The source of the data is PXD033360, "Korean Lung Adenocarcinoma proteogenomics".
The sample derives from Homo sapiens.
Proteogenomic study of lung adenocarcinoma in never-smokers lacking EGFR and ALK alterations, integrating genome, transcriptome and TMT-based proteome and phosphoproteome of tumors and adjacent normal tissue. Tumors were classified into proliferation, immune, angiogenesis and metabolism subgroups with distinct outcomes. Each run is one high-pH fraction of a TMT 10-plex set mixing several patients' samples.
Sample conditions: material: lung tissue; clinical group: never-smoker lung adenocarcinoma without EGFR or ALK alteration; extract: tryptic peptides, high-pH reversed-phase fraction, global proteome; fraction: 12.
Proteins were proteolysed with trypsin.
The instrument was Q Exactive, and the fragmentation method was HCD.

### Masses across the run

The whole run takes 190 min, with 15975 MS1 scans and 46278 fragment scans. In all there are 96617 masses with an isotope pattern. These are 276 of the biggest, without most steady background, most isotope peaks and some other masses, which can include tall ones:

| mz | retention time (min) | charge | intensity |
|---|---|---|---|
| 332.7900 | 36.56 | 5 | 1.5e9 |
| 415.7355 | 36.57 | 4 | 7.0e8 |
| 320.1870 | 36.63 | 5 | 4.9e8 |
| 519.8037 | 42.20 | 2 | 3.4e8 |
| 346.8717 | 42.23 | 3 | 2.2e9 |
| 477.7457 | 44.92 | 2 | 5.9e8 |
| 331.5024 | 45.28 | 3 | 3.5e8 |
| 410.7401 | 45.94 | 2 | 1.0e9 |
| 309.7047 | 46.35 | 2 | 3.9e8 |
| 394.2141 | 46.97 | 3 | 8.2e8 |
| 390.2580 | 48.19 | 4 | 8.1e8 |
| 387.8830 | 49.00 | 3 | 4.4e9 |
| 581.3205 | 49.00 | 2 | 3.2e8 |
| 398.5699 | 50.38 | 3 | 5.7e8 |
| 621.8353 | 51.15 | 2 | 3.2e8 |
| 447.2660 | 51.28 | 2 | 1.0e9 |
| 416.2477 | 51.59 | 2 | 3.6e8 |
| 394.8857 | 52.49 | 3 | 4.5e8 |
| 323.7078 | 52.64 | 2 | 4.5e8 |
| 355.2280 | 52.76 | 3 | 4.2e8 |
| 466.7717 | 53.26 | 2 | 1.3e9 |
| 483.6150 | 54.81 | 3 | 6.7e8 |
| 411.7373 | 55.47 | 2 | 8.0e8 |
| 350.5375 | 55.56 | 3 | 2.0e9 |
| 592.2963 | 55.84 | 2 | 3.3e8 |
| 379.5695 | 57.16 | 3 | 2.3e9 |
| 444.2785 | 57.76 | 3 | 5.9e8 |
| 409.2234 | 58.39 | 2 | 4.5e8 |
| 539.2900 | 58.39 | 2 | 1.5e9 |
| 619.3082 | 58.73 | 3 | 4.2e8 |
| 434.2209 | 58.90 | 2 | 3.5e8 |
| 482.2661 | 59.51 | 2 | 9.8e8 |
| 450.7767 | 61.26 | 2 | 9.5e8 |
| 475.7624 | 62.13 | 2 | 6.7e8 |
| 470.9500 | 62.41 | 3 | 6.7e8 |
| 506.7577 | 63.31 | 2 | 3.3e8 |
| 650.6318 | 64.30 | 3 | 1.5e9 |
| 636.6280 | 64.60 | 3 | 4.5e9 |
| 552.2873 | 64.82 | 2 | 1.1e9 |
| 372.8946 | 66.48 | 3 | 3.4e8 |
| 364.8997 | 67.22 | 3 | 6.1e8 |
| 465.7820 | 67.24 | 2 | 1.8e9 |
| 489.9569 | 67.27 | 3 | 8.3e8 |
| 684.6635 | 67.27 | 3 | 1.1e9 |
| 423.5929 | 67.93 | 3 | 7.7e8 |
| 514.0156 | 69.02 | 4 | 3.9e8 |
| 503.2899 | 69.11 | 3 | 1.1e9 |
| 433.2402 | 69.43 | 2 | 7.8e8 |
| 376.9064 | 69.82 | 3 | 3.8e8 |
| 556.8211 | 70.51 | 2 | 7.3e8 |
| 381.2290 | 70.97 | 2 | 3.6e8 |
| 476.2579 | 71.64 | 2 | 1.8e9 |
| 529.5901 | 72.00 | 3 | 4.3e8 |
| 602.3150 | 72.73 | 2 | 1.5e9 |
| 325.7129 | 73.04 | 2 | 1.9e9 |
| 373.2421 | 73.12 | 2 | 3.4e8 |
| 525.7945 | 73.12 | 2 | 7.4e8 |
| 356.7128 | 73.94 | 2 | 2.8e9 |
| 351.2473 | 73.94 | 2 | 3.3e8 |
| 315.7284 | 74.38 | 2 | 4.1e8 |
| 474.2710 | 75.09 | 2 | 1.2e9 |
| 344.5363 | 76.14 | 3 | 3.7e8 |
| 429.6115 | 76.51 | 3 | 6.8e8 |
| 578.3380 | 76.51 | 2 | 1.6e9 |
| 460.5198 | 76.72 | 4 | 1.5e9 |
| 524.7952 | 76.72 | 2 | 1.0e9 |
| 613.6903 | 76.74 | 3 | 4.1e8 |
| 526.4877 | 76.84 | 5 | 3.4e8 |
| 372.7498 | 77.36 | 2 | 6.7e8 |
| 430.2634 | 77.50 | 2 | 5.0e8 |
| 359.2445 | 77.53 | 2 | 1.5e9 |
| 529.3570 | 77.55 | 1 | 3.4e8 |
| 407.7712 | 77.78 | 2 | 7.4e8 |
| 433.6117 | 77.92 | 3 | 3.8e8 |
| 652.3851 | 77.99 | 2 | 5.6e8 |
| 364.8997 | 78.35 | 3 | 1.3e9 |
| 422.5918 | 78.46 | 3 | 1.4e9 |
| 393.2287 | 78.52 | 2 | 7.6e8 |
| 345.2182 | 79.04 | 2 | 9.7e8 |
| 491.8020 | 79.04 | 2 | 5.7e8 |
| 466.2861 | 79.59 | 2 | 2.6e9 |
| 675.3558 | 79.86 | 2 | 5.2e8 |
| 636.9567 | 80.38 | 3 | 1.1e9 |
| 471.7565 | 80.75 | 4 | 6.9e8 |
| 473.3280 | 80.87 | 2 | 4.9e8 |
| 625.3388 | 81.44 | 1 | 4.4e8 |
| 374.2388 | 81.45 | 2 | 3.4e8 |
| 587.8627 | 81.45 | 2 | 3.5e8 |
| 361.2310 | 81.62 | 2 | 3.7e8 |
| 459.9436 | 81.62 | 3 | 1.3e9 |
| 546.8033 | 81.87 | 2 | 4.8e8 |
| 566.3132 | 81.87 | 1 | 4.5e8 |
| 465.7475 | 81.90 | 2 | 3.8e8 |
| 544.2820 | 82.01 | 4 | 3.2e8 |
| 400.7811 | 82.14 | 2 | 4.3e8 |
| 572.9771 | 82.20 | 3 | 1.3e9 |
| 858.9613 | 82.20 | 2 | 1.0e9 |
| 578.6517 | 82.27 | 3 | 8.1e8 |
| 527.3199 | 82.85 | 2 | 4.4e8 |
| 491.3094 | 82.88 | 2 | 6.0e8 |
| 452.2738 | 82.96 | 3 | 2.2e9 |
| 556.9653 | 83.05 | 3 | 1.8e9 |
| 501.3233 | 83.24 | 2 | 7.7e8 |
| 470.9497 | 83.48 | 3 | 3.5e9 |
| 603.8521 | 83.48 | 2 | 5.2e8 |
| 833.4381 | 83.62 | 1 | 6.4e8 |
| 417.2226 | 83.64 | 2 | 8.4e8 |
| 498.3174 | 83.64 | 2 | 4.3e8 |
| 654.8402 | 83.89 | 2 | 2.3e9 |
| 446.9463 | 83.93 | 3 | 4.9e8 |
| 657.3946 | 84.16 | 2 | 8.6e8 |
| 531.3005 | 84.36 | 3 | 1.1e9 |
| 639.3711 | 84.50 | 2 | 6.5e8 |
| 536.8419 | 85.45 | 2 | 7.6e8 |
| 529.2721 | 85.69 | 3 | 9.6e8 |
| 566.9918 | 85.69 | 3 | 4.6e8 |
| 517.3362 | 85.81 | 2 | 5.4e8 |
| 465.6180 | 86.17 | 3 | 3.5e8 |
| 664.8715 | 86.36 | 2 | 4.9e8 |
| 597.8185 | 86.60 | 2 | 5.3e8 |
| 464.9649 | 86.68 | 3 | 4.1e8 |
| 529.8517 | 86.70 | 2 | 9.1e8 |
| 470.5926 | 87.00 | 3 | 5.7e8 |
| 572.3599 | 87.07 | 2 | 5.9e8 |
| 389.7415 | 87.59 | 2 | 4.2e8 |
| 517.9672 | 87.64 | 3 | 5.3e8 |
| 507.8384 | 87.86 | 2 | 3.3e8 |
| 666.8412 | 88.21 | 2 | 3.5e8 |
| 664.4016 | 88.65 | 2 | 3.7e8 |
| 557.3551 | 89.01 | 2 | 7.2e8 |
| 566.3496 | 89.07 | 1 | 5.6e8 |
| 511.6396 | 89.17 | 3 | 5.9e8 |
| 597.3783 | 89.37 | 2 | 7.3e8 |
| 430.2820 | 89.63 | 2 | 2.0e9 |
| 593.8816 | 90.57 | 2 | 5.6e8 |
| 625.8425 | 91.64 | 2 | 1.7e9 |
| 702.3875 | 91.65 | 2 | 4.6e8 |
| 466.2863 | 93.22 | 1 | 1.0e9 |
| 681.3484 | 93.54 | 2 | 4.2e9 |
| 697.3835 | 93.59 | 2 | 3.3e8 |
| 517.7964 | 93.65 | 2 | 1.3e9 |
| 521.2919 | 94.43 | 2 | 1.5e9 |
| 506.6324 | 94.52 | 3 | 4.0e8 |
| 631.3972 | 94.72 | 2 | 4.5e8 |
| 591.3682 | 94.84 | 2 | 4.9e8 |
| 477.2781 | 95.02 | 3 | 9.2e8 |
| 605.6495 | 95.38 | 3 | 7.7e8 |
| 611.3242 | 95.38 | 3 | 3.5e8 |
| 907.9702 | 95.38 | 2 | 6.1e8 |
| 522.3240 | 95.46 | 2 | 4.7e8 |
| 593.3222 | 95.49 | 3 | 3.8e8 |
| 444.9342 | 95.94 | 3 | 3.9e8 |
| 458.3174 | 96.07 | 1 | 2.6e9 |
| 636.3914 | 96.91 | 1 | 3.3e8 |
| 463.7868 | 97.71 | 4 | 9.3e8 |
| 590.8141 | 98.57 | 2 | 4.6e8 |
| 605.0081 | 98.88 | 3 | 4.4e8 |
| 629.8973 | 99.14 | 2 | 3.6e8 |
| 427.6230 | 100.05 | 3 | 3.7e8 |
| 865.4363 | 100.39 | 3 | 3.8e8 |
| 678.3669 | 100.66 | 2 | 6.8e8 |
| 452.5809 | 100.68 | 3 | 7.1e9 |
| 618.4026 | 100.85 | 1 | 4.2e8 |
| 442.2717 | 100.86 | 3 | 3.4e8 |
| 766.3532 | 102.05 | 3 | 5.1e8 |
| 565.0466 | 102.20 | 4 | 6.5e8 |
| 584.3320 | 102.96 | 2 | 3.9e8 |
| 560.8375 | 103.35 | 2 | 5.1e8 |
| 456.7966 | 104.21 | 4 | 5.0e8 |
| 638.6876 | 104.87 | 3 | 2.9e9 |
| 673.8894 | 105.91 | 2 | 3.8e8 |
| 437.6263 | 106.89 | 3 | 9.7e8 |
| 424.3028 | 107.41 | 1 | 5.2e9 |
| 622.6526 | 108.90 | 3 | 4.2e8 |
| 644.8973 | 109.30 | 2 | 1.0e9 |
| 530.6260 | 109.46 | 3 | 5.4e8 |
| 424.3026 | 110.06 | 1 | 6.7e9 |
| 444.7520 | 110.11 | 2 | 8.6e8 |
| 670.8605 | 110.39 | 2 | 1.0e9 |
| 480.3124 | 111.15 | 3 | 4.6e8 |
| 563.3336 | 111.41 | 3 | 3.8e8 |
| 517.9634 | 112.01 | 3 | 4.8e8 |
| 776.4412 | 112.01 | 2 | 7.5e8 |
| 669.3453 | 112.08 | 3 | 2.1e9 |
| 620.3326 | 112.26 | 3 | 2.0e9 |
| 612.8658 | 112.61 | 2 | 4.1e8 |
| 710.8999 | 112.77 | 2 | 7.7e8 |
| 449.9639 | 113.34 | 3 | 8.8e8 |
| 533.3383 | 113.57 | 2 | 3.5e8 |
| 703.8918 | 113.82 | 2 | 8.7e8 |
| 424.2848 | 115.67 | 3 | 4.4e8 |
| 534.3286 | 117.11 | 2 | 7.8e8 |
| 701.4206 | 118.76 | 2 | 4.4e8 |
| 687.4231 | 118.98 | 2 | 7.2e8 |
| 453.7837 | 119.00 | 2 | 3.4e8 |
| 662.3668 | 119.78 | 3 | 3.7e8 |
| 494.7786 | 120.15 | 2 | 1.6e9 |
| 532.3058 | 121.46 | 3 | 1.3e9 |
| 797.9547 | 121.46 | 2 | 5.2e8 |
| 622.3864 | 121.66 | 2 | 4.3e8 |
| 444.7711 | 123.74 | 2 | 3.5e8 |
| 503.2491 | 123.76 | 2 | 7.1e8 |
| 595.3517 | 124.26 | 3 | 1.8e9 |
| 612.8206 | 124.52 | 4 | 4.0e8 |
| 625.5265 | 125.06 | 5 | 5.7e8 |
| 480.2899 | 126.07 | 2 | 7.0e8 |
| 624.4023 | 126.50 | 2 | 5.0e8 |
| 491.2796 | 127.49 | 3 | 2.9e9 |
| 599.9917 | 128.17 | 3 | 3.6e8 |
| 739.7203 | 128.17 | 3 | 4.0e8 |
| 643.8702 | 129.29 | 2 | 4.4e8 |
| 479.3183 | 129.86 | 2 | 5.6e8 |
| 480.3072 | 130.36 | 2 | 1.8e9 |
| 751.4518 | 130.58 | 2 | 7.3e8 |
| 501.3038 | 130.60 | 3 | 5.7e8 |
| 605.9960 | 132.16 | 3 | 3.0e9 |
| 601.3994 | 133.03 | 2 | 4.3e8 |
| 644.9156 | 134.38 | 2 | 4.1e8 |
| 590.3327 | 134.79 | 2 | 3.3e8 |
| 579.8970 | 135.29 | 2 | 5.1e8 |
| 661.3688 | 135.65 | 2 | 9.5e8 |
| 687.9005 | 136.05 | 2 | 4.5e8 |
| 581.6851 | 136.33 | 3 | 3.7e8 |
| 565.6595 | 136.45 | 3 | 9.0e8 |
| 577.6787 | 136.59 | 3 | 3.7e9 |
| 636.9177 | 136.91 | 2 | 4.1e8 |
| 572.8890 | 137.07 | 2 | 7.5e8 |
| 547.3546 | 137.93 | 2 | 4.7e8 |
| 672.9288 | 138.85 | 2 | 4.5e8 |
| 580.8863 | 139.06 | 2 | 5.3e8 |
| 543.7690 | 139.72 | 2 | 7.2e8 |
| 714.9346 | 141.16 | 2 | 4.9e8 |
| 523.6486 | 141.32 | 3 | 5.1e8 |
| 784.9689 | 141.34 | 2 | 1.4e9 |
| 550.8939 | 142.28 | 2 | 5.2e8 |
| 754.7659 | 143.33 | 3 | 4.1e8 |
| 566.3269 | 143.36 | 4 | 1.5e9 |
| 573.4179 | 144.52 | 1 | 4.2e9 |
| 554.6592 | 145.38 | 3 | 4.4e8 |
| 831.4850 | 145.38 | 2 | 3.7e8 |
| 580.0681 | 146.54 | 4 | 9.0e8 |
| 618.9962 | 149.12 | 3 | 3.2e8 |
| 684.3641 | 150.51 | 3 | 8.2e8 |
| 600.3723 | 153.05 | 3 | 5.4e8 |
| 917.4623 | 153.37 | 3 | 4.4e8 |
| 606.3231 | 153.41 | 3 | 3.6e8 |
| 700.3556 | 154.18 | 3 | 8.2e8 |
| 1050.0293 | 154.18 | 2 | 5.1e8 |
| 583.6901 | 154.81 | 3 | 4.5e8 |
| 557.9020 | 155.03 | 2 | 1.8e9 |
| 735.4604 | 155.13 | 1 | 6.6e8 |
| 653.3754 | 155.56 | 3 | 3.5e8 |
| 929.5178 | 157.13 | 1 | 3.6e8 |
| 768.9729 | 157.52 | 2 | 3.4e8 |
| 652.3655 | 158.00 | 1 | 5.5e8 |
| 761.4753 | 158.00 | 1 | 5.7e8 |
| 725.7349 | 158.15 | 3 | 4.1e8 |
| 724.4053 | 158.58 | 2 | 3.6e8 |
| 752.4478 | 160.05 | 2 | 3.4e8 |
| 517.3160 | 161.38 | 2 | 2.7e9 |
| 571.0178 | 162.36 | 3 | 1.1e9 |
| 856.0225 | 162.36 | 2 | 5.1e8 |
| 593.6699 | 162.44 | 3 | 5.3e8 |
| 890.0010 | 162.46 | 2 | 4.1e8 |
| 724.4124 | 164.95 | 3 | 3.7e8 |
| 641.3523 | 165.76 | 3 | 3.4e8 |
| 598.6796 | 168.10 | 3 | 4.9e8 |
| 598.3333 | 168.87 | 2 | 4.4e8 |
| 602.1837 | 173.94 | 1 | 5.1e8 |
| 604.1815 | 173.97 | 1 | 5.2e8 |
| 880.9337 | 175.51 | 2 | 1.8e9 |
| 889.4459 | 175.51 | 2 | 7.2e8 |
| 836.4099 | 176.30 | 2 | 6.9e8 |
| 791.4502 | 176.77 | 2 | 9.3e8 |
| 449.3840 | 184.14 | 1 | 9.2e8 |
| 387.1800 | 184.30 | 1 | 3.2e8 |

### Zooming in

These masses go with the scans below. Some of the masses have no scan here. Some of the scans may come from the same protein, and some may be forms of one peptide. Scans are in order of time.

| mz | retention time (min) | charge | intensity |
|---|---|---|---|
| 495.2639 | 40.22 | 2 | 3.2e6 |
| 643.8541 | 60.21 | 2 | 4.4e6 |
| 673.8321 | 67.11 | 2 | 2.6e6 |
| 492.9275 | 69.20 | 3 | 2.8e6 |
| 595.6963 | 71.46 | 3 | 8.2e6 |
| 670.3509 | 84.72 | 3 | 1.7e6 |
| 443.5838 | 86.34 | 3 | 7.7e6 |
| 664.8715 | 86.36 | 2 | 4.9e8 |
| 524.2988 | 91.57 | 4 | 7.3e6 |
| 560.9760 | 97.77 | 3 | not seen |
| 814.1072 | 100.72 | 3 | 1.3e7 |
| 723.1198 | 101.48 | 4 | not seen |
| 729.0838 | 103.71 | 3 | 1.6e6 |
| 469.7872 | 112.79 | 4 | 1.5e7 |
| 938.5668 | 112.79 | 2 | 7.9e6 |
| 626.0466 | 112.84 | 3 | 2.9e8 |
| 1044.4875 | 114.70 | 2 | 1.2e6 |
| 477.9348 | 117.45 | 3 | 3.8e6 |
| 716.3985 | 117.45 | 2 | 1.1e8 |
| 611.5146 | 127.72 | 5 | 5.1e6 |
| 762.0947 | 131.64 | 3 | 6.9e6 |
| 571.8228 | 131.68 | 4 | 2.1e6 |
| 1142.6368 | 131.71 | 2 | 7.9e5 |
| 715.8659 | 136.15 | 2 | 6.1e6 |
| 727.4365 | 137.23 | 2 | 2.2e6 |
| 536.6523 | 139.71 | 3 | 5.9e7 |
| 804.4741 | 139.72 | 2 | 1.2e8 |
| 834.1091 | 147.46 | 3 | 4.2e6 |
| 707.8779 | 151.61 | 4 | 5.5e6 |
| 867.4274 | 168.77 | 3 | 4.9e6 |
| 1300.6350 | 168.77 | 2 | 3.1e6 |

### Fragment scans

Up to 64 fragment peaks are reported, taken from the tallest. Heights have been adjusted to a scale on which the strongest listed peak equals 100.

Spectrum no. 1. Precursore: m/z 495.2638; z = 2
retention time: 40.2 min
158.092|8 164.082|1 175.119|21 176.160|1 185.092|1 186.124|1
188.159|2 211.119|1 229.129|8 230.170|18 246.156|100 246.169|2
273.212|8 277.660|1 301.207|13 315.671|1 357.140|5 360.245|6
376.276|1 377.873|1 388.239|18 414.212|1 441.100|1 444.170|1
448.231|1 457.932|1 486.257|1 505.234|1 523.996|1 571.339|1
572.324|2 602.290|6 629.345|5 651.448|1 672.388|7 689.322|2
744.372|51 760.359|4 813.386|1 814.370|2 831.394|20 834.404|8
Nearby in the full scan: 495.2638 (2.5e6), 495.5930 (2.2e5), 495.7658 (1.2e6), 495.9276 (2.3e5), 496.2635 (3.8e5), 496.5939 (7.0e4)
Match: (tmt)-ASPSGDAR
Estimated confidence: very high, 99%
Source protein: Filamin-A (FLNA, P21333)
Ion assignments:
- y1+, 175.119
- y2+, 246.156
- y5+, 505.234
- y6+, 602.290
- y7+, 689.322
- b1+, 301.207
- b2+, 388.239
- b4+, 572.324
- b5+, 629.345
- b6+, 744.372
- y1-NH3+, 158.092
- y2-NH3+, 229.129
- a1+, 273.212
- a2+, 360.245
- parent-H2O++, 486.257
- SP internal, 185.092
- PSGD internal, 357.140
- tag ion, 230.170

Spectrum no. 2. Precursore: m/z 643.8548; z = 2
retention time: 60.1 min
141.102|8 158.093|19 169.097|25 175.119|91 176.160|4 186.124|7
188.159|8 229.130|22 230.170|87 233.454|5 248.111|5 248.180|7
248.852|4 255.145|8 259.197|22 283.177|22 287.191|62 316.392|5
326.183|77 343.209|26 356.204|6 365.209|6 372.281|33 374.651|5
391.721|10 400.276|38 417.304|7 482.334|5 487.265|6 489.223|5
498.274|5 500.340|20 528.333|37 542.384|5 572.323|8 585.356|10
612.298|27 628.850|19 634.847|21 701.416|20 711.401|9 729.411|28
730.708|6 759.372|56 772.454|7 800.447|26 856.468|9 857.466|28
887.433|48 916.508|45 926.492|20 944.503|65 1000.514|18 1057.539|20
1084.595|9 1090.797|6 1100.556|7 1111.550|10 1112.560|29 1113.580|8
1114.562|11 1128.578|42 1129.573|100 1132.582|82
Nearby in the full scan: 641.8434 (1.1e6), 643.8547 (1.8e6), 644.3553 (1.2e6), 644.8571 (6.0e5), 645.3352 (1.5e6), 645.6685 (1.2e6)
Match: (tmt)-GLQGGSAGSPAR
Estimated confidence: very high, 99%
Source protein: Filamin-A (FLNA, P21333)
Ion assignments:
- y1+, 175.119
- y3+, 343.209
- y5+, 487.265
- y9+, 759.372
- y10+, 887.433
- y11+, 1000.514
- b1+, 287.191
- b2+, 400.276
- b3+, 528.333
- b4+, 585.356
- b6+, 729.411
- b7+, 800.447
- b8+, 857.466
- b9+, 944.503
- y1-NH3+, 158.093
- y2-NH3+, 229.130
- y3-NH3+, 326.183
- b6-H2O+, 711.401
- b9-H2O+, 926.492
- a1+, 259.197
- a2+, 372.281
- a3+, 500.340
- a6+, 701.416
- a7+, 772.454
- a9+, 916.508
- parent-H2O++, 634.847
- PA-CO internal, 141.102
- PA internal, 169.097
- tag ion, 230.170

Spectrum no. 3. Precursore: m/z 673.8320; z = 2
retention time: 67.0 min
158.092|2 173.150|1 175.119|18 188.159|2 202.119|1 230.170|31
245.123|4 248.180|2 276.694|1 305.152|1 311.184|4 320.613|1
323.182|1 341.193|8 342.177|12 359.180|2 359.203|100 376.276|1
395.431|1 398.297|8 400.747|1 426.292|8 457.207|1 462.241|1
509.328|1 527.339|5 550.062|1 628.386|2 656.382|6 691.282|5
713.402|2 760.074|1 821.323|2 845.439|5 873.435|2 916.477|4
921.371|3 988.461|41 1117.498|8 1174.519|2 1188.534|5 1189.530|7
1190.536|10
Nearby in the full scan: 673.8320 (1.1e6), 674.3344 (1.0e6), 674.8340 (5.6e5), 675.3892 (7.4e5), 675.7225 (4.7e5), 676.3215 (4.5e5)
Match: (tmt)-PVTEGC(cam)DPSR
Estimated confidence: very high, 99%
Source protein: Filamin-A (FLNA, P21333)
Ion assignments:
- y1+, 175.119
- y3+, 359.203
- y6+, 691.282
- y8+, 921.371
- b2+, 426.292
- b3+, 527.339
- b4+, 656.382
- b5+, 713.402
- b6+, 873.435
- b7+, 988.461
- y1-NH3+, 158.092
- y2-NH3+, 245.123
- y3-H2O+, 341.193
- y3-NH3+, 342.177
- y4-NH3+, 457.207
- b3-H2O+, 509.328
- a2+, 398.297
- a4+, 628.386
- a6+, 845.439
- tag ion, 230.170

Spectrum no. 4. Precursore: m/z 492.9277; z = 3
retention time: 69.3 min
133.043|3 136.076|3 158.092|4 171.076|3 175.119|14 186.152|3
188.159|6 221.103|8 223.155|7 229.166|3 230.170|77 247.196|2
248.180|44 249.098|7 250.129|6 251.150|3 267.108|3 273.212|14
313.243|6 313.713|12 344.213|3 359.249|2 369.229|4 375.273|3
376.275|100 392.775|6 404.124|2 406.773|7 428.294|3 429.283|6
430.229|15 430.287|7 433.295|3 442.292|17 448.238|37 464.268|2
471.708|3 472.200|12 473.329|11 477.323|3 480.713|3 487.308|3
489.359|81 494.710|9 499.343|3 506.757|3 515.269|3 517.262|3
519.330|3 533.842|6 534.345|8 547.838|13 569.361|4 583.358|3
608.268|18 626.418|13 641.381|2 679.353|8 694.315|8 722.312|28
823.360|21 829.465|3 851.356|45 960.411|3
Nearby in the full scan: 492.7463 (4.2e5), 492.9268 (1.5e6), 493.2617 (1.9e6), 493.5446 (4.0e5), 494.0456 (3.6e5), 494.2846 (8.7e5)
Match: (tmt)-W(diox)C(cam)NEHLK(tmt)
Estimated confidence: high, 90%
Source protein: Filamin-A (FLNA, P21333) (or a close relative)
Ion assignments:
- y1+, 376.275
- y2+, 489.359
- y3+, 626.418
- y3++, 313.713
- y6++, 515.269
- b1+, 448.238
- b2+, 608.268
- b3+, 722.312
- b4+, 851.356
- b5++, 494.710
- y1-NH3+, 359.249
- y4-H2O++, 369.229
- y6-NH3++, 506.757
- a3+, 694.315
- a4+, 823.360
- HL-CO internal, 223.155
- EH-H2O internal, 249.098
- HL internal, 251.150
- EH internal, 267.108
- C(cam)NE internal, 404.124
- immonium C(cam), 133.043
- tag ion, 230.170

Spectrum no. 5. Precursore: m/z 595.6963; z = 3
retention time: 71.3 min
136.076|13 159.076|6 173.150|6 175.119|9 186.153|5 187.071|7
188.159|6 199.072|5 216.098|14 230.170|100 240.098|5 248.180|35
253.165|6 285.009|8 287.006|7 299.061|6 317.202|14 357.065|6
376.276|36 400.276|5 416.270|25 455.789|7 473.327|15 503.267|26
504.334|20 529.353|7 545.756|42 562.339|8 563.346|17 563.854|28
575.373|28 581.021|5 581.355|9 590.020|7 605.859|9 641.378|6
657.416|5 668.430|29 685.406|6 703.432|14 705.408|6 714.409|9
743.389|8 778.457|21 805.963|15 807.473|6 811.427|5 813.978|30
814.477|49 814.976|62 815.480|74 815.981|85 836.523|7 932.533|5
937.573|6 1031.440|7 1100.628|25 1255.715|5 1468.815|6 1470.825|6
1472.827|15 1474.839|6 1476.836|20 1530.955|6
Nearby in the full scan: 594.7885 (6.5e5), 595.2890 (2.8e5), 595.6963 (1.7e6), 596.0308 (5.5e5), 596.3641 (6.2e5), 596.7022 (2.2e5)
Match: (tmt)-SVIRPATQQAQK(tmt)
Estimated confidence: very high, 99%
Source protein: Isoform Beta of cGMP-dependent protein kinase 1 (PRKG1, Q13976-2)
Ion assignments:
- y1+, 376.276
- y2+, 504.334
- y3+, 575.373
- y4+, 703.432
- y6+, 932.533
- y8+, 1100.628
- y10++, 685.406
- b1+, 317.202
- b2+, 416.270
- b3+, 529.353
- b9++, 605.859
- b10++, 641.378
- b11++, 705.408
- b4-NH3+, 668.430
- b6-NH3+, 836.523
- b7-NH3+, 937.573
- parent-NH3+++, 590.020
- tag ion, 230.170

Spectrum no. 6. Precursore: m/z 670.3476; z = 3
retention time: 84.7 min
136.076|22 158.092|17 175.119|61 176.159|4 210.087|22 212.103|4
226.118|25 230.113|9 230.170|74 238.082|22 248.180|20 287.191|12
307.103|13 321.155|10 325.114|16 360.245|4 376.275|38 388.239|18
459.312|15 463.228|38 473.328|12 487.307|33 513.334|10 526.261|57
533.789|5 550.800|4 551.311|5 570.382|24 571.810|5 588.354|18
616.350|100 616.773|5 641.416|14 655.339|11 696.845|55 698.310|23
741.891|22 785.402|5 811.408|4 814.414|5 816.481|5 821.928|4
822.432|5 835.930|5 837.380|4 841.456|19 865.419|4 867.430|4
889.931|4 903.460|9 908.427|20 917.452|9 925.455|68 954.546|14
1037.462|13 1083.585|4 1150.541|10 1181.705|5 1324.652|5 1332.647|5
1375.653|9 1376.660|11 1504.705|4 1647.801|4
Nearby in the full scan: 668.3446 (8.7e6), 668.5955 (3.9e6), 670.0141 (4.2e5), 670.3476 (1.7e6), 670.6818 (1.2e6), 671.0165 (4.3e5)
Match: (tmt)-GTVEPQLEARGDSTYR with an M+1 precursor
Estimated confidence: very high, 99%
Source protein: Filamin-A (FLNA, P21333)
Ion assignments:
- y1+, 175.119
- y4+, 526.261
- y6+, 698.310
- y8+, 925.455
- y8++, 463.228
- y12++, 696.845
- b1+, 287.191
- b2+, 388.239
- b3+, 487.307
- b4+, 616.350
- b6+, 841.456
- b7+, 954.546
- b8+, 1083.585
- b12++, 741.891
- b13++, 785.402
- b14++, 835.930
- y1-NH3+, 158.092
- y2-NH3+, 321.155
- y7-NH3+, 837.380
- y8-NH3+, 908.427
- y9-NH3+, 1037.462
- y10-NH3+, 1150.541
- y12-NH3+, 1375.653
- y13-NH3+, 1504.705
- a2+, 360.245
- a3+, 459.312
- a4+, 588.354
- PQ internal, 226.118
- immonium Y, 136.076
- tag ion, 230.170
- y12-NH3+ iso1, 1376.660

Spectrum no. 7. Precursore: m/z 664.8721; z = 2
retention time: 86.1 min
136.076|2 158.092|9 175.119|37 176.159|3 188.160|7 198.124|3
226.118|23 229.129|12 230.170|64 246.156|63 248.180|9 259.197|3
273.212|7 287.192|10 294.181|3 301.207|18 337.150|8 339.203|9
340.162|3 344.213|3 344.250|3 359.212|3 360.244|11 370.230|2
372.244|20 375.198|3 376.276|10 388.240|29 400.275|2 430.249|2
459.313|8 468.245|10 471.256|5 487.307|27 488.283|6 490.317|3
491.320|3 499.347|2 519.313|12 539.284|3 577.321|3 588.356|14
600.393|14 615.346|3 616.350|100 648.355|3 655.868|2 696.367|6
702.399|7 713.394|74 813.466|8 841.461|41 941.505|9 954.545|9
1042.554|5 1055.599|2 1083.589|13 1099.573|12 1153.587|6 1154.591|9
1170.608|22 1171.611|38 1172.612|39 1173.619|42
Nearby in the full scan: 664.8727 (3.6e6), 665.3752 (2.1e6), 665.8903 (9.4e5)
Match: (tmt)-GTVEPQLEAR
Estimated confidence: very high, 99%
Source protein: Filamin-A (FLNA, P21333)
Ion assignments:
- y1+, 175.119
- y2+, 246.156
- y3+, 375.198
- y4+, 488.283
- y8+, 941.505
- y8++, 471.256
- y9+, 1042.554
- b1+, 287.192
- b2+, 388.240
- b3+, 487.307
- b4+, 616.350
- b6+, 841.461
- b7+, 954.545
- b8+, 1083.589
- y1-NH3+, 158.092
- y2-NH3+, 229.129
- y6-NH3+, 696.367
- b2-H2O+, 370.230
- a1+, 259.197
- a2+, 360.244
- a3+, 459.313
- a4+, 588.356
- a6+, 813.466
- a8+, 1055.599
- parent-H2O++, 655.868
- PQ-CO internal, 198.124
- PQ internal, 226.118
- PQL internal, 339.203
- EPQL internal, 468.245
- PQLEA internal, 539.284
- tag ion, 230.170

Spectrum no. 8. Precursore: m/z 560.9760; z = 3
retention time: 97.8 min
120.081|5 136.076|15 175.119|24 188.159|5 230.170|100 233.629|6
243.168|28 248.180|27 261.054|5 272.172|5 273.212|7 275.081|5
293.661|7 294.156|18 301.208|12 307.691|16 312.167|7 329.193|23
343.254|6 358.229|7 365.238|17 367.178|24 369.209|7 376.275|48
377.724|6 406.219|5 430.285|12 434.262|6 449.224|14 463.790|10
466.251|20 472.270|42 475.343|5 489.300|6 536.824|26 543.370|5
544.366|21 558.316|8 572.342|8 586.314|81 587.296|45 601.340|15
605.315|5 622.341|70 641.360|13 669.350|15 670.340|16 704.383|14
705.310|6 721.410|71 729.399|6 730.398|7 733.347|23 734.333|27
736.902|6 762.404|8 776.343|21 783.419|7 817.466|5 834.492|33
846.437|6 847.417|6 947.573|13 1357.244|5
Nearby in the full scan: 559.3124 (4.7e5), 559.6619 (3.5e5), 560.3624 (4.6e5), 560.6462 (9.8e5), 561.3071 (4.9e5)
Match: (tmt)-AGNNM(ox)LLVGVHGPR with an M+1 precursor
Estimated confidence: high, 90%
Source protein: Filamin-A (FLNA, P21333)
Ion assignments:
- y1+, 175.119
- y2+, 272.172
- y3+, 329.193
- y4+, 466.251
- y4++, 233.629
- y6+, 622.341
- y7+, 721.410
- y8+, 834.492
- y9+, 947.573
- b1+, 301.208
- b2+, 358.229
- b3+, 472.270
- b4+, 586.314
- b5+, 733.347
- b6+, 846.437
- y3-NH3+, 312.167
- y4-NH3+, 449.224
- y6-NH3+, 605.315
- y7-NH3+, 704.383
- y8-NH3+, 817.466
- b5-CH4SO+, 669.350
- a1+, 273.212
- a4+, 558.316
- GVH internal, 294.156
- tag ion, 230.170

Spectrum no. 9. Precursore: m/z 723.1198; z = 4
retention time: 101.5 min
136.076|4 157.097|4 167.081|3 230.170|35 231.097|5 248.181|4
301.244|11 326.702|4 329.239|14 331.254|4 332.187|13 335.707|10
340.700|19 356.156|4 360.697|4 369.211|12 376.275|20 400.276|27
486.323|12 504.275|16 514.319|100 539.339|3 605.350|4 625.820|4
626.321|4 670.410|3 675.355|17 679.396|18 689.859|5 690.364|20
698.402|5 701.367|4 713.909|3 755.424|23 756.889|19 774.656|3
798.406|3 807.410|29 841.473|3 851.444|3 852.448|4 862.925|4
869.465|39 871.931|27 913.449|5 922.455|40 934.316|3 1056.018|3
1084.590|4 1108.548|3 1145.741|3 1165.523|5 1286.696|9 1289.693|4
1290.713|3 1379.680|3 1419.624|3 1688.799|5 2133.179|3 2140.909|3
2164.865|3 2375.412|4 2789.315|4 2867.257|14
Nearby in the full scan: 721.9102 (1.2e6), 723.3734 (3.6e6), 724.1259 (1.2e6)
Match: (tmt)-VANPSGNLTETYVQDRGDGM(ox)YK(tmt)
Estimated confidence: high, 90%
Source protein: Filamin-A (FLNA, P21333)
Ion assignments:
- y1+, 376.275
- y2+, 539.339
- b1+, 329.239
- b2+, 400.276
- b3+, 514.319
- b5+, 698.402
- b6+, 755.424
- b7+, 869.465
- y4-CH4SO+, 679.396
- y6-CH4SO+, 851.444
- b7-NH3+, 852.448
- a1+, 301.244
- a3+, 486.323
- a5+, 670.410
- a7+, 841.473
- NPSG internal, 356.156
- immonium Y, 136.076
- tag ion, 230.170

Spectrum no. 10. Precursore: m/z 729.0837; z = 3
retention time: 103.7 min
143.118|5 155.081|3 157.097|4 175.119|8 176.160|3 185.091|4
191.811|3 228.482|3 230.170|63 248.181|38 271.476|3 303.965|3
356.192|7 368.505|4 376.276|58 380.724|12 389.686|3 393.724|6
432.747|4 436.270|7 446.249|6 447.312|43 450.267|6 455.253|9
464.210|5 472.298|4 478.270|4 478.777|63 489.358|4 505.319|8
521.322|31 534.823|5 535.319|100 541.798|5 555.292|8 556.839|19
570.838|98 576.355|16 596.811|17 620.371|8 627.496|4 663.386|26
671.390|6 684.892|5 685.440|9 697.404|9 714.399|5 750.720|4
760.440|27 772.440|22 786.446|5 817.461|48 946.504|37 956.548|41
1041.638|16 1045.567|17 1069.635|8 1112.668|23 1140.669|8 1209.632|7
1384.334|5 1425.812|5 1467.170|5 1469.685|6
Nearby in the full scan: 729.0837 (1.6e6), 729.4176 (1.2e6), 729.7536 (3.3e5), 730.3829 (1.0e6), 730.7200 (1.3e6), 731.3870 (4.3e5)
Match: (tmt)-RGAGTGGLGLAVEGPSEAK(tmt)
Estimated confidence: very high, 99%
Source protein: Filamin-A (FLNA, P21333)
Ion assignments:
- y1+, 376.276
- y2+, 447.312
- y3+, 576.355
- y4+, 663.386
- y5+, 760.440
- y5++, 380.724
- y6+, 817.461
- y7+, 946.504
- y8+, 1045.567
- b7+, 786.446
- b7++, 393.724
- b8++, 450.267
- b9+, 956.548
- b9++, 478.777
- b10+, 1069.635
- b10++, 535.319
- b11+, 1140.669
- b11++, 570.838
- b12++, 620.371
- b13++, 684.892
- b14+, 1425.812
- a10+, 1041.638
- a11+, 1112.668
- GP internal, 155.081
- PS-CO internal, 157.097
- PS internal, 185.091
- tag ion, 230.170

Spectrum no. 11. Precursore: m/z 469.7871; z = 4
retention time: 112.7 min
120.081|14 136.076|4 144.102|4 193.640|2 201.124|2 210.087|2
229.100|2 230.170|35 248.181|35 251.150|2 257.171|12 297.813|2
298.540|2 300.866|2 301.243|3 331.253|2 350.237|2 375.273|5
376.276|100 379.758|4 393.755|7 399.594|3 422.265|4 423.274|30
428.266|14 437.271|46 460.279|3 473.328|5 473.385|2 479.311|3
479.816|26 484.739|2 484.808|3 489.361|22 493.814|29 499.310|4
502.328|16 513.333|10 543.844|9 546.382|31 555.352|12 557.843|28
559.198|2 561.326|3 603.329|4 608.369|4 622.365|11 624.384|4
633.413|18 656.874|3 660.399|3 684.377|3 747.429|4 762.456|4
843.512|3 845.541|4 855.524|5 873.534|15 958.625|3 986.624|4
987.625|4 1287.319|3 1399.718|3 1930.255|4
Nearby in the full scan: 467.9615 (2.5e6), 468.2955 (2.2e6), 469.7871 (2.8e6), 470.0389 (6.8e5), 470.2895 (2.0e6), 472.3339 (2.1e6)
Match: (tmt)-RLTVSSLQESGLK(tmt)
Estimated confidence: very high, 99%
Source protein: Filamin-A (FLNA, P21333)
Ion assignments:
- y1+, 376.276
- y2+, 489.361
- y3+, 546.382
- y4+, 633.413
- y5+, 762.456
- b1++, 193.640
- b4++, 350.237
- b5++, 393.755
- b6+, 873.534
- b6++, 437.271
- b7+, 986.624
- b7++, 493.814
- b8++, 557.843
- b9++, 622.365
- b6-H2O+, 855.524
- b6-H2O++, 428.266
- b7-H2O++, 484.808
- b10-H2O++, 656.874
- a6+, 845.541
- a7+, 958.625
- TV internal, 201.124
- tag ion, 230.170
- b7+ iso1, 987.625

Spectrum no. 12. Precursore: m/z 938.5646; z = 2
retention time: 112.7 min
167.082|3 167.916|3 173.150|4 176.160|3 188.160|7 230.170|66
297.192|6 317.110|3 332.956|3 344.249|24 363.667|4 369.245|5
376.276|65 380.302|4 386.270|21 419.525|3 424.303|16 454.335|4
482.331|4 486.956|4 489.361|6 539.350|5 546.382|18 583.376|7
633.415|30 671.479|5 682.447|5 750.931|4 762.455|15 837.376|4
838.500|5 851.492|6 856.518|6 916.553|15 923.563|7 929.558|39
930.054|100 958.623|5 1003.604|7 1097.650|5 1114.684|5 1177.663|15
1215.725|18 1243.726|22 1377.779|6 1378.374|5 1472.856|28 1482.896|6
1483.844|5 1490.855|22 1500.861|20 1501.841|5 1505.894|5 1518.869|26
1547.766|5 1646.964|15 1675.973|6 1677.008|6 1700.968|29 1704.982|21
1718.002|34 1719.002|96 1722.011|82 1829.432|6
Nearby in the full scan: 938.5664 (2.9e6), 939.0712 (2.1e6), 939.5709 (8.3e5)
The same neutral mass as scan 11, at another charge and at about the same time. Shared peaks include scan 11's y1+, y2+, y3+, y4+ and y5+.
Match: (tmt)-RLTVSSLQESGLK(tmt)
Estimated confidence: very high, 99%
Source protein: Filamin-A (FLNA, P21333)
Ion assignments:
- y1+, 376.276
- y2+, 489.361
- y3+, 546.382
- y4+, 633.415
- y5+, 762.455
- y7+, 1003.604
- y9+, 1177.663
- y11+, 1377.779
- y12+, 1490.855
- b1+, 386.270
- b8+, 1114.684
- b9+, 1243.726
- b12+, 1500.861
- b12++, 750.931
- y12-H2O+, 1472.856
- b2-NH3+, 482.331
- b3-NH3+, 583.376
- b4-NH3+, 682.447
- b6-NH3+, 856.518
- b8-NH3+, 1097.650
- b12-NH3+, 1483.844
- a9+, 1215.725
- parent-H2O++, 929.558
- parent-NH3++, 930.054
- tag ion, 230.170

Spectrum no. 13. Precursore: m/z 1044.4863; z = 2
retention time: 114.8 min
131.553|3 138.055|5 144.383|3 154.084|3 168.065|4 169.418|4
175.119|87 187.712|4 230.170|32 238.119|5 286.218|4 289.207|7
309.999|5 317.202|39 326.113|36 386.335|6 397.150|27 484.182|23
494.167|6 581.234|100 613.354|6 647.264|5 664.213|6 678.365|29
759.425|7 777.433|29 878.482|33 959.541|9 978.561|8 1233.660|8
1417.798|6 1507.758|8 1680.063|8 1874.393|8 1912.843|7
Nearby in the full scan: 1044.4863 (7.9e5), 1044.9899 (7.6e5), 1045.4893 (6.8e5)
Match: (tmt)-SPYTVTVGQAC(cam)NPSAC(triox)R
Estimated confidence: high, 90%
Source protein: Filamin-A (FLNA, P21333)
Ion assignments:
- y1+, 175.119
- y2+, 326.113
- y3+, 397.150
- y4+, 484.182
- y5+, 581.234
- b1+, 317.202
- b4+, 678.365
- b5+, 777.433
- b6+, 878.482
- b10+, 1233.660
- y12-H2O++, 647.264
- b5-H2O+, 759.425
- b7-H2O+, 959.541
- a1+, 289.207
- tag ion, 230.170

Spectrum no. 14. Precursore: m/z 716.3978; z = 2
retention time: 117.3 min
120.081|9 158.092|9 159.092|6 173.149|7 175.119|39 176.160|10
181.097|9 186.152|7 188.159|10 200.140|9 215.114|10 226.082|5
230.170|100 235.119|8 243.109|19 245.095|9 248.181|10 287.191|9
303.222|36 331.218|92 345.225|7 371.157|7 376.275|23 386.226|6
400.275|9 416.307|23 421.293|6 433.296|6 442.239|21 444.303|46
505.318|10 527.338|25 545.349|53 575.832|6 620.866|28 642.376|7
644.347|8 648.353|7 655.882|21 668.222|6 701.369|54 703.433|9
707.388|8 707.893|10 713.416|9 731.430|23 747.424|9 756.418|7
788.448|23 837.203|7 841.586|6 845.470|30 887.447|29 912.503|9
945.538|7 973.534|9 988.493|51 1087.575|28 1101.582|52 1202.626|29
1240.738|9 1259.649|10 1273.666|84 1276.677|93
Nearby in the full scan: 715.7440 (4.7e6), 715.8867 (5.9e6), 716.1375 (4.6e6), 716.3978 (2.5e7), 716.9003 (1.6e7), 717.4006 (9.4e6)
Match: (tmt)-TITWGGQNIGR
Estimated confidence: very high, 99%
Source protein: Filamin-A (FLNA, P21333)
Ion assignments:
- y1+, 175.119
- y3+, 345.225
- y6+, 644.347
- y7+, 701.369
- y8+, 887.447
- y9+, 988.493
- y10+, 1101.582
- b1+, 331.218
- b2+, 444.303
- b3+, 545.349
- b4+, 731.430
- b5+, 788.448
- b6+, 845.470
- b7+, 973.534
- b8+, 1087.575
- y1-NH3+, 158.092
- y2-NH3+, 215.114
- y4-NH3+, 442.239
- b3-H2O+, 527.338
- b4-H2O+, 713.416
- a1+, 303.222
- a2+, 416.307
- a4+, 703.433
- a7+, 945.538
- parent-H2O++, 707.388
- QN internal, 243.109
- immonium W, 159.092
- tag ion, 230.170
- parent-H2O++ iso1, 707.893

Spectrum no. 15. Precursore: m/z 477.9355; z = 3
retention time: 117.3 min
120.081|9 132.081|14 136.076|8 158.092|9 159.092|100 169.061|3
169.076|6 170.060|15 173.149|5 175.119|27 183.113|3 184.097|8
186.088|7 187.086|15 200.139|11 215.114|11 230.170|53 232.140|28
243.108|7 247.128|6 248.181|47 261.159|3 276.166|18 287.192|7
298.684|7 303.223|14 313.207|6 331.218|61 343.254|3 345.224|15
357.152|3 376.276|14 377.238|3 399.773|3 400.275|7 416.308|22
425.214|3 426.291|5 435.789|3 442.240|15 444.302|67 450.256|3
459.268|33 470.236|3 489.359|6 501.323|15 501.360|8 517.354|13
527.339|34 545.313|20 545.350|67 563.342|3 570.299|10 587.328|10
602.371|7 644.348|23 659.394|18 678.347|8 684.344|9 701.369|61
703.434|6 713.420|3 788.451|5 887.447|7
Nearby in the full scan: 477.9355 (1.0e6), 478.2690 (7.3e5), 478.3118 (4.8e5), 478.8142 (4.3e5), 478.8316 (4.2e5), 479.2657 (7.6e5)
Same neutral mass as scan 14, in a different charge state and at about the same time. Shared peaks include that scan's b2+, b3+, b5+, y1+, y3+, y6+, y7+ and y8+.
Match: (tmt)-TITWGGQNIGR
Estimated confidence: very high, 99%
Source protein: Filamin-A (FLNA, P21333)
Ion assignments:
- y1+, 175.119
- y2+, 232.140
- y3+, 345.224
- y4+, 459.268
- y5+, 587.328
- y6+, 644.348
- y7+, 701.369
- y8+, 887.447
- b1+, 331.218
- b2+, 444.302
- b3+, 545.350
- b5+, 788.451
- y1-NH3+, 158.092
- y2-NH3+, 215.114
- y4-NH3+, 442.240
- y5-NH3+, 570.299
- y7-NH3+, 684.344
- b2-H2O+, 426.291
- b3-H2O+, 527.339
- b4-H2O+, 713.420
- a1+, 303.223
- a2+, 416.308
- a3+, 517.354
- GQ internal, 186.088
- QN internal, 243.108
- GGQN internal, 357.152
- immonium W, 159.092
- tag ion, 230.170

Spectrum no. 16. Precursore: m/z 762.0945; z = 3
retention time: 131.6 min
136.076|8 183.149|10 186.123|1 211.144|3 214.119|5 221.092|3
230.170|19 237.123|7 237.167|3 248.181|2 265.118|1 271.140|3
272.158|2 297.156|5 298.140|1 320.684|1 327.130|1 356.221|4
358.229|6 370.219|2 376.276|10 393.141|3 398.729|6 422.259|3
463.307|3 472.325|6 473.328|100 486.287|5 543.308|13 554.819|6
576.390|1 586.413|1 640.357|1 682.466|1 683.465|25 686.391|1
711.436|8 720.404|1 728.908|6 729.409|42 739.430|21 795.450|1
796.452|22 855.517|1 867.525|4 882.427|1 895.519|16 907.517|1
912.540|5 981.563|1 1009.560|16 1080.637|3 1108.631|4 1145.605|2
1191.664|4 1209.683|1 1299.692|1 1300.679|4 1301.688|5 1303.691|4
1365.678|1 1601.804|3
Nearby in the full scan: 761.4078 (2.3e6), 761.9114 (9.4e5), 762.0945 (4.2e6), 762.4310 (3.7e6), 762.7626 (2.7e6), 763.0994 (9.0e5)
Match: (tmt)-QQGPVGVNVTYGGDPIPK(tmt)
Estimated confidence: very high, 99%
Source protein: Filamin-A (FLNA, P21333)
Ion assignments:
- y1+, 376.276
- y2+, 473.328
- y2++, 237.167
- y3+, 586.413
- y4+, 683.465
- y6+, 855.517
- y7+, 912.540
- b1+, 358.229
- b2+, 486.287
- b3+, 543.308
- b4+, 640.357
- b5+, 739.430
- b6+, 796.452
- b7+, 895.519
- b8+, 1009.560
- b9+, 1108.631
- b10+, 1209.683
- b14+, 1601.804
- b10-H2O+, 1191.664
- a5+, 711.436
- a7+, 867.525
- a8+, 981.563
- a9+, 1080.637
- PI-CO internal, 183.149
- VN-CO internal, 186.123
- PI internal, 211.144
- VN internal, 214.119
- YG internal, 221.092
- TY-CO internal, 237.123
- TY internal, 265.118
- GVN internal, 271.140
- GGDP internal, 327.130
- YGGD internal, 393.141
- immonium Y, 136.076
- tag ion, 230.170

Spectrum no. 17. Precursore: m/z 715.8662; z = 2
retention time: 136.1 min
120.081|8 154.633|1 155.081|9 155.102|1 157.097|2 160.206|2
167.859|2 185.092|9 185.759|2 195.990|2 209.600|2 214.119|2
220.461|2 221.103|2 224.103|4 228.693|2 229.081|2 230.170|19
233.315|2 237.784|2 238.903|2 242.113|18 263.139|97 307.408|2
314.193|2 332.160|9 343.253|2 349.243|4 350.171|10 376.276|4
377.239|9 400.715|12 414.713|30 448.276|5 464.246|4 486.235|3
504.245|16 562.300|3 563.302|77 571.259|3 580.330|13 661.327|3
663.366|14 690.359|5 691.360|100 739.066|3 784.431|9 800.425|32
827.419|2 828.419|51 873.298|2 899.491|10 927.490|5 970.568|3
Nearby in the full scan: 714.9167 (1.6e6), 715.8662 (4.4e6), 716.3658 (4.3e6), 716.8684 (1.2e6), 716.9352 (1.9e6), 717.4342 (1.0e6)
Match: (tmt)-FADQHVPGSPF
Estimated confidence: very high, 99%
Source protein: Filamin-A (FLNA, P21333)
Ion assignments:
- y2+, 263.139
- y3+, 350.171
- y5+, 504.245
- b1+, 377.239
- b2+, 448.276
- b3+, 563.302
- b4+, 691.360
- b5+, 828.419
- b5++, 414.713
- b6+, 927.490
- b6++, 464.246
- y3-H2O+, 332.160
- y5-H2O+, 486.235
- a1+, 349.243
- a4+, 663.366
- a5+, 800.425
- a6+, 899.491
- PG internal, 155.081
- SP-CO internal, 157.097
- SP internal, 185.092
- PGS-H2O internal, 224.103
- PGS internal, 242.113
- immonium F, 120.081
- tag ion, 230.170

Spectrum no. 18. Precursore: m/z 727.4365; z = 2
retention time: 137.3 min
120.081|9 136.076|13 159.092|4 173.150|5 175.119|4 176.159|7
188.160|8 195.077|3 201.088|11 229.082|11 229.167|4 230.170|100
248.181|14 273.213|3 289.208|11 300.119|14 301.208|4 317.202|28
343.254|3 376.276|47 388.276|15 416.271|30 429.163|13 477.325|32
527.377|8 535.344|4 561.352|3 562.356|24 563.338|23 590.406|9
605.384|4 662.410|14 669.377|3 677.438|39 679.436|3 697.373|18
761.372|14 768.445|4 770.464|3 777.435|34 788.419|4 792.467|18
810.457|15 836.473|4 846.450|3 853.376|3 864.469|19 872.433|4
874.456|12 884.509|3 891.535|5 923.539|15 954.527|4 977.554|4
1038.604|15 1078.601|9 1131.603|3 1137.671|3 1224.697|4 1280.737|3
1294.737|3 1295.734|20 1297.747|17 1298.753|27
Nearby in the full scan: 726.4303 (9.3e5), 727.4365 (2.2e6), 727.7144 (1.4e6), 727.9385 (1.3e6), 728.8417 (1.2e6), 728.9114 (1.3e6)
Match: (tmt)-SVFVDSLTK(tmt)
Estimated confidence: very high, 99%
Source protein: Filamin-A (FLNA, P21333)
Ion assignments:
- y1+, 376.276
- y2+, 477.325
- y3+, 590.406
- y4+, 677.438
- y5+, 792.467
- y6+, 891.535
- y7+, 1038.604
- y8+, 1137.671
- b1+, 317.202
- b2+, 416.271
- b3+, 563.338
- b4+, 662.410
- b5+, 777.435
- b6+, 864.469
- b7+, 977.554
- b8+, 1078.601
- b6-H2O+, 846.450
- a1+, 289.208
- a2+, 388.276
- a3+, 535.344
- a6+, 836.473
- immonium F, 120.081
- tag ion, 230.170

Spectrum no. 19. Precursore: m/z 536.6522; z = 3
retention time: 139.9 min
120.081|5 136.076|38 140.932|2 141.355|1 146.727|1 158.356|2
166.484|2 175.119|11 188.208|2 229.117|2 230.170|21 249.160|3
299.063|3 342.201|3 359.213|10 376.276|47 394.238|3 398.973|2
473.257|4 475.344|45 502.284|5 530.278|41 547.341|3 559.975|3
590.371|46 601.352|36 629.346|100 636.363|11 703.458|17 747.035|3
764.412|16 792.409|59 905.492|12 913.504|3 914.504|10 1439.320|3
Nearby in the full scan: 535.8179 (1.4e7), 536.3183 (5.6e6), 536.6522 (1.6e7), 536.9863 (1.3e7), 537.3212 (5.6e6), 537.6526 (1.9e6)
Match: (tmt)-ENGVYLIDVK(tmt)
Estimated confidence: very high, 99%
Source protein: Filamin-A (FLNA, P21333)
Ion assignments:
- y1+, 376.276
- y2+, 475.344
- y3+, 590.371
- y4+, 703.458
- b1+, 359.213
- b2+, 473.257
- b3+, 530.278
- b4+, 629.346
- b5+, 792.409
- b6+, 905.492
- a3+, 502.284
- a4+, 601.352
- a5+, 764.412
- ID internal, 229.117
- LID internal, 342.201
- immonium Y, 136.076
- tag ion, 230.170

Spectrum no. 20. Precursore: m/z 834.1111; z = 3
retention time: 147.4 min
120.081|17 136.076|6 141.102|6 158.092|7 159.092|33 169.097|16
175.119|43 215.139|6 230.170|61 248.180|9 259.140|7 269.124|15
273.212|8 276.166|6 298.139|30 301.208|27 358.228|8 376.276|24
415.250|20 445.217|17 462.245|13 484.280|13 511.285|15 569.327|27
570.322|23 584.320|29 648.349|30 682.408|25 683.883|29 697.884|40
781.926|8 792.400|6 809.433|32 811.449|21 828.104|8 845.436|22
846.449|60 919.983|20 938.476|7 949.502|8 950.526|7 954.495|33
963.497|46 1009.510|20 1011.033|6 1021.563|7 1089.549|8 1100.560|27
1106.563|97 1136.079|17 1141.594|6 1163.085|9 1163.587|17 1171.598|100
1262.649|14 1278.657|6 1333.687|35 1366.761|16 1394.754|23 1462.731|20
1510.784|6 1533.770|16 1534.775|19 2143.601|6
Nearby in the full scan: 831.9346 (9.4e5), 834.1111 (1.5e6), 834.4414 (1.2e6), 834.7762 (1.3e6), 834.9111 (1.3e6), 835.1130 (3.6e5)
Match: (tmt)-AGGPGLERAEAGVPAEFSIWTR
Estimated confidence: very high, 99%
Source protein: Filamin-A (FLNA, P21333)
Ion assignments:
- y1+, 175.119
- y2+, 276.166
- y3+, 462.245
- y6+, 809.433
- y7+, 938.476
- y8+, 1009.510
- y9+, 1106.563
- y11+, 1262.649
- y12+, 1333.687
- y13+, 1462.731
- y14+, 1533.770
- y15++, 845.436
- y21++, 1100.560
- b1+, 301.208
- b2+, 358.228
- b3+, 415.250
- b5+, 569.327
- b6+, 682.408
- b7+, 811.449
- b8++, 484.280
- b10++, 584.320
- b12++, 648.349
- b13+, 1394.754
- b13++, 697.884
- b15++, 781.926
- b16++, 846.449
- b17++, 919.983
- b18++, 963.497
- y1-NH3+, 158.092
- y2-NH3+, 259.140
- y3-NH3+, 445.217
- y6-NH3+, 792.400
- b8-NH3+, 950.526
- b9-NH3+, 1021.563
- b9-NH3++, 511.285
- b12-NH3+, 1278.657
- b18-H2O++, 954.495
- b19-H2O++, 1011.033
- a1+, 273.212
- a13+, 1366.761
- parent-H2O+++, 828.104
- PA-CO internal, 141.102
- PA internal, 169.097
- GGPG internal, 269.124
- PAE internal, 298.139
- immonium F, 120.081
- immonium W, 159.092
- tag ion, 230.170
- y14+ iso1, 1534.775

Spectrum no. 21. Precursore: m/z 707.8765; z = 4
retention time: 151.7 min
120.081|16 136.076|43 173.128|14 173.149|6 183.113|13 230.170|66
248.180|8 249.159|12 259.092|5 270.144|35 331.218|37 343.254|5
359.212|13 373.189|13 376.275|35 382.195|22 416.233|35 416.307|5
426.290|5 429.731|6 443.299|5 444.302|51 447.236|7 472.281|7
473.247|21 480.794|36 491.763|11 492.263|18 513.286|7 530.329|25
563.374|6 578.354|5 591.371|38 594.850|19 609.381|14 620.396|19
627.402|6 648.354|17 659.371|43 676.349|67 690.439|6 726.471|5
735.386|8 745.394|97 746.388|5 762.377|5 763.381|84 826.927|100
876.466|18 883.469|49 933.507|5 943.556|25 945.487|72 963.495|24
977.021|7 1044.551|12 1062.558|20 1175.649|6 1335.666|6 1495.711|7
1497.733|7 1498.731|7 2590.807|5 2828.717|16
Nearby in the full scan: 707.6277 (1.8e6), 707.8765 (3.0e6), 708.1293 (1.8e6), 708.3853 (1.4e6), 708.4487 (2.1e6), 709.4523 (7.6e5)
Match: (tmt)-EGPYSISVLYGDEEVPRSPFK(tmt) with an M+1 precursor
Estimated confidence: very high, 99%
Source protein: Filamin-A (FLNA, P21333)
Ion assignments:
- y1+, 376.275
- y3+, 620.396
- y6++, 480.794
- y7++, 530.329
- y8++, 594.850
- y9++, 659.371
- y11++, 745.394
- y12++, 826.927
- y13++, 883.469
- b1+, 359.212
- b2+, 416.233
- b3+, 513.286
- b4+, 676.349
- b5+, 763.381
- b6+, 876.466
- b7+, 963.495
- b8+, 1062.558
- b9+, 1175.649
- y6-NH3+, 943.556
- y6-NH3++, 472.281
- b7-H2O+, 945.487
- b8-H2O+, 1044.551
- a1+, 331.218
- a4+, 648.354
- a5+, 735.386
- EE internal, 259.092
- immonium F, 120.081
- immonium Y, 136.076
- tag ion, 230.170

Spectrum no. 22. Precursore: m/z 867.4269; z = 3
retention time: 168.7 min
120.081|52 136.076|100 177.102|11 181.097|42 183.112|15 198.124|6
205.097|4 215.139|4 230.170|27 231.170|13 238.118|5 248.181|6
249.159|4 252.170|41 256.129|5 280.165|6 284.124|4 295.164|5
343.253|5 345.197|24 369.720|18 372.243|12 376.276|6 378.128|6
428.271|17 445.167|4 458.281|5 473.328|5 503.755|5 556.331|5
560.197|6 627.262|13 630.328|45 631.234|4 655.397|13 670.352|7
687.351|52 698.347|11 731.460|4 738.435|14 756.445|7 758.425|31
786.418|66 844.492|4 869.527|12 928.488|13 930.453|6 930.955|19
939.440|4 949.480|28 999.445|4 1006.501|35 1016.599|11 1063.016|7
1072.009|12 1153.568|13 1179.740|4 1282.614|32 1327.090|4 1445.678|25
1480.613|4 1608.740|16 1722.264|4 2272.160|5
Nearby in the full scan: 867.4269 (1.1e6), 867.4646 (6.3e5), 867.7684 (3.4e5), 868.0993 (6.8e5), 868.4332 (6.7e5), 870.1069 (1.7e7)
Match: (tmt)-DLGDGVYGFEYYPMVP(ox)GTYIV
Estimated confidence: moderate, 65%
Alternatives: (tmt)-DLGDGVYGFEYYPM(ox)VPGTYIV - very low, 20%; something else - very low, 15%
Source protein: Filamin-A (FLNA, P21333)
Ion assignments (best match):
- y2+, 231.170
- b1+, 345.197
- b2+, 458.281
- b4+, 630.328
- b5+, 687.351
- b6+, 786.418
- b7+, 949.480
- b8+, 1006.501
- b9+, 1153.568
- b10+, 1282.614
- b11+, 1445.678
- b12+, 1608.740
- a6+, 758.425
- GF-CO internal, 177.102
- GF internal, 205.097
- immonium F, 120.081
- immonium Y, 136.076
- tag ion, 230.170

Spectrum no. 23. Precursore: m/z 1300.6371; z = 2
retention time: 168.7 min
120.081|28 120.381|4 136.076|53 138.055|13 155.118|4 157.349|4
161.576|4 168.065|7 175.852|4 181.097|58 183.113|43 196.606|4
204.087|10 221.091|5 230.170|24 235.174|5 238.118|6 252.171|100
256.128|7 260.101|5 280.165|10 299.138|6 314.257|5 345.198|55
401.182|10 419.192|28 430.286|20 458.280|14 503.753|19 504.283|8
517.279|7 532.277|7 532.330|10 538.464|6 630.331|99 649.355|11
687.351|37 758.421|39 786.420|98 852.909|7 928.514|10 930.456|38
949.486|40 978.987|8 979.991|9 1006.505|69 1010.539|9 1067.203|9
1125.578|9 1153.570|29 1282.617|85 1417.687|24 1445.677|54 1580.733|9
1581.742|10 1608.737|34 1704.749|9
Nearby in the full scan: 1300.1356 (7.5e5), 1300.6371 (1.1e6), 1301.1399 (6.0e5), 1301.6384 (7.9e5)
Match: (tmt)-DLGDGVYGFEYYPM(ox)VPGTYIV
Estimated confidence: low, 60%
Alternatives: (tmt)-DLGDGVYGFEYYP(ox)MVPGTYIV - very low, 15%; (tmt)-DLGDGVYGFEYYPMVP(ox)GTYIV - very low, 10%
Source protein: Filamin-A (FLNA, P21333)
Ion assignments (best match):
- y6+, 649.355
- b1+, 345.198
- b2+, 458.280
- b4+, 630.331
- b5+, 687.351
- b6+, 786.420
- b7+, 949.486
- b8+, 1006.505
- b9+, 1153.570
- b10+, 1282.617
- b11+, 1445.677
- b12+, 1608.737
- y9-CH4SO+, 928.514
- a2+, 430.286
- a6+, 758.421
- a9+, 1125.578
- a11+, 1417.687
- YG internal, 221.091
- PGT-H2O internal, 238.118
- PGT internal, 256.128
- M(ox)VPG internal, 401.182
- PGTY internal, 419.192
- PGTYI internal, 532.277
- immonium F, 120.081
- immonium Y, 136.076
- tag ion, 230.170

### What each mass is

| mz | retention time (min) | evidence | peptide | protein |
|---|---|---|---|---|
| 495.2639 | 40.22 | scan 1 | (tmt)-ASPSGDAR | FLNA |
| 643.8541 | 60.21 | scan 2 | (tmt)-GLQGGSAGSPAR | FLNA |
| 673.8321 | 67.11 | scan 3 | (tmt)-PVTEGC(cam)DPSR | FLNA |
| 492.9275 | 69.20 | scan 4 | (tmt)-W(diox)C(cam)NEHLK(tmt) | FLNA (or a close relative) |
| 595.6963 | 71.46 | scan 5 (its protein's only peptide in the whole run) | (tmt)-SVIRPATQQAQK(tmt) | PRKG1 (rests on one peptide) |
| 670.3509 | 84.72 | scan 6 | (tmt)-GTVEPQLEARGDSTYR with an M+1 precursor | FLNA |
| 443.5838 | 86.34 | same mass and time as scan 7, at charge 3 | (tmt)-GTVEPQLEAR | FLNA |
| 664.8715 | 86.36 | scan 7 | (tmt)-GTVEPQLEAR | FLNA |
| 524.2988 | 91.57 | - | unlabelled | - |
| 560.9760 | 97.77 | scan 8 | (tmt)-AGNNM(ox)LLVGVHGPR with an M+1 precursor | FLNA |
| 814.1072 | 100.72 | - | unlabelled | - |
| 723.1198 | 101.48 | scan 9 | (tmt)-VANPSGNLTETYVQDRGDGM(ox)YK(tmt) | FLNA |
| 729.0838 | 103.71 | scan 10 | (tmt)-RGAGTGGLGLAVEGPSEAK(tmt) | FLNA |
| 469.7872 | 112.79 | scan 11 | (tmt)-RLTVSSLQESGLK(tmt) | FLNA |
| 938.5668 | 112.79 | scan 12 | (tmt)-RLTVSSLQESGLK(tmt) | FLNA |
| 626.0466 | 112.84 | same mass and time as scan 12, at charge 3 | (tmt)-RLTVSSLQESGLK(tmt) | FLNA |
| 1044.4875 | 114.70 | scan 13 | (tmt)-SPYTVTVGQAC(cam)NPSAC(triox)R | FLNA |
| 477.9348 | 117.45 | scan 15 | (tmt)-TITWGGQNIGR | FLNA |
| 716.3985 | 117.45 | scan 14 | (tmt)-TITWGGQNIGR | FLNA |
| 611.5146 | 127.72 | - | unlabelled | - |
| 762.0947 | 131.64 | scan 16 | (tmt)-QQGPVGVNVTYGGDPIPK(tmt) | FLNA |
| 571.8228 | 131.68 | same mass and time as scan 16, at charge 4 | (tmt)-QQGPVGVNVTYGGDPIPK(tmt) | FLNA |
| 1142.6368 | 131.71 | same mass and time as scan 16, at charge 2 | (tmt)-QQGPVGVNVTYGGDPIPK(tmt) | FLNA |
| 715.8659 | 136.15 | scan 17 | (tmt)-FADQHVPGSPF | FLNA |
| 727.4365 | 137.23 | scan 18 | (tmt)-SVFVDSLTK(tmt) | FLNA |
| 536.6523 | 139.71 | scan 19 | (tmt)-ENGVYLIDVK(tmt) | FLNA |
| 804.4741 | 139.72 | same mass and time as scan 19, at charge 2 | (tmt)-ENGVYLIDVK(tmt) | FLNA |
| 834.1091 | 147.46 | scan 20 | (tmt)-AGGPGLERAEAGVPAEFSIWTR | FLNA |
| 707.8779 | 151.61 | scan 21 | (tmt)-EGPYSISVLYGDEEVPRSPFK(tmt) with an M+1 precursor | FLNA |
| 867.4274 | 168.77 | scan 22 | (tmt)-DLGDGVYGFEYYPMVP(ox)GTYIV (site uncertain) | FLNA |
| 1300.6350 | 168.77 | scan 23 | (tmt)-DLGDGVYGFEYYPM(ox)VPGTYIV (site uncertain) | FLNA |

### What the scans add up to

- Scans 1, 2, 3, 4, 6, 7, 8, 9, 10, 11, 12, 13, 14, 15, 16, 17, 18, 19, 20, 21, 22 and 23: 19 peptides of Filamin-A (FLNA, P21333). These scans cover residues 52-58, 428-443, 468-484, 532-563, 941-958, 1076-1087, 1297-1318, 1348-1357, 1381-1399, 1516-1536, 2120-2130, 2243-2264, 2326-2346, 2396-2405, 2532-2540 and 2585-2598 of its 2647 residues. 1 of the peptides could also come from a close relative.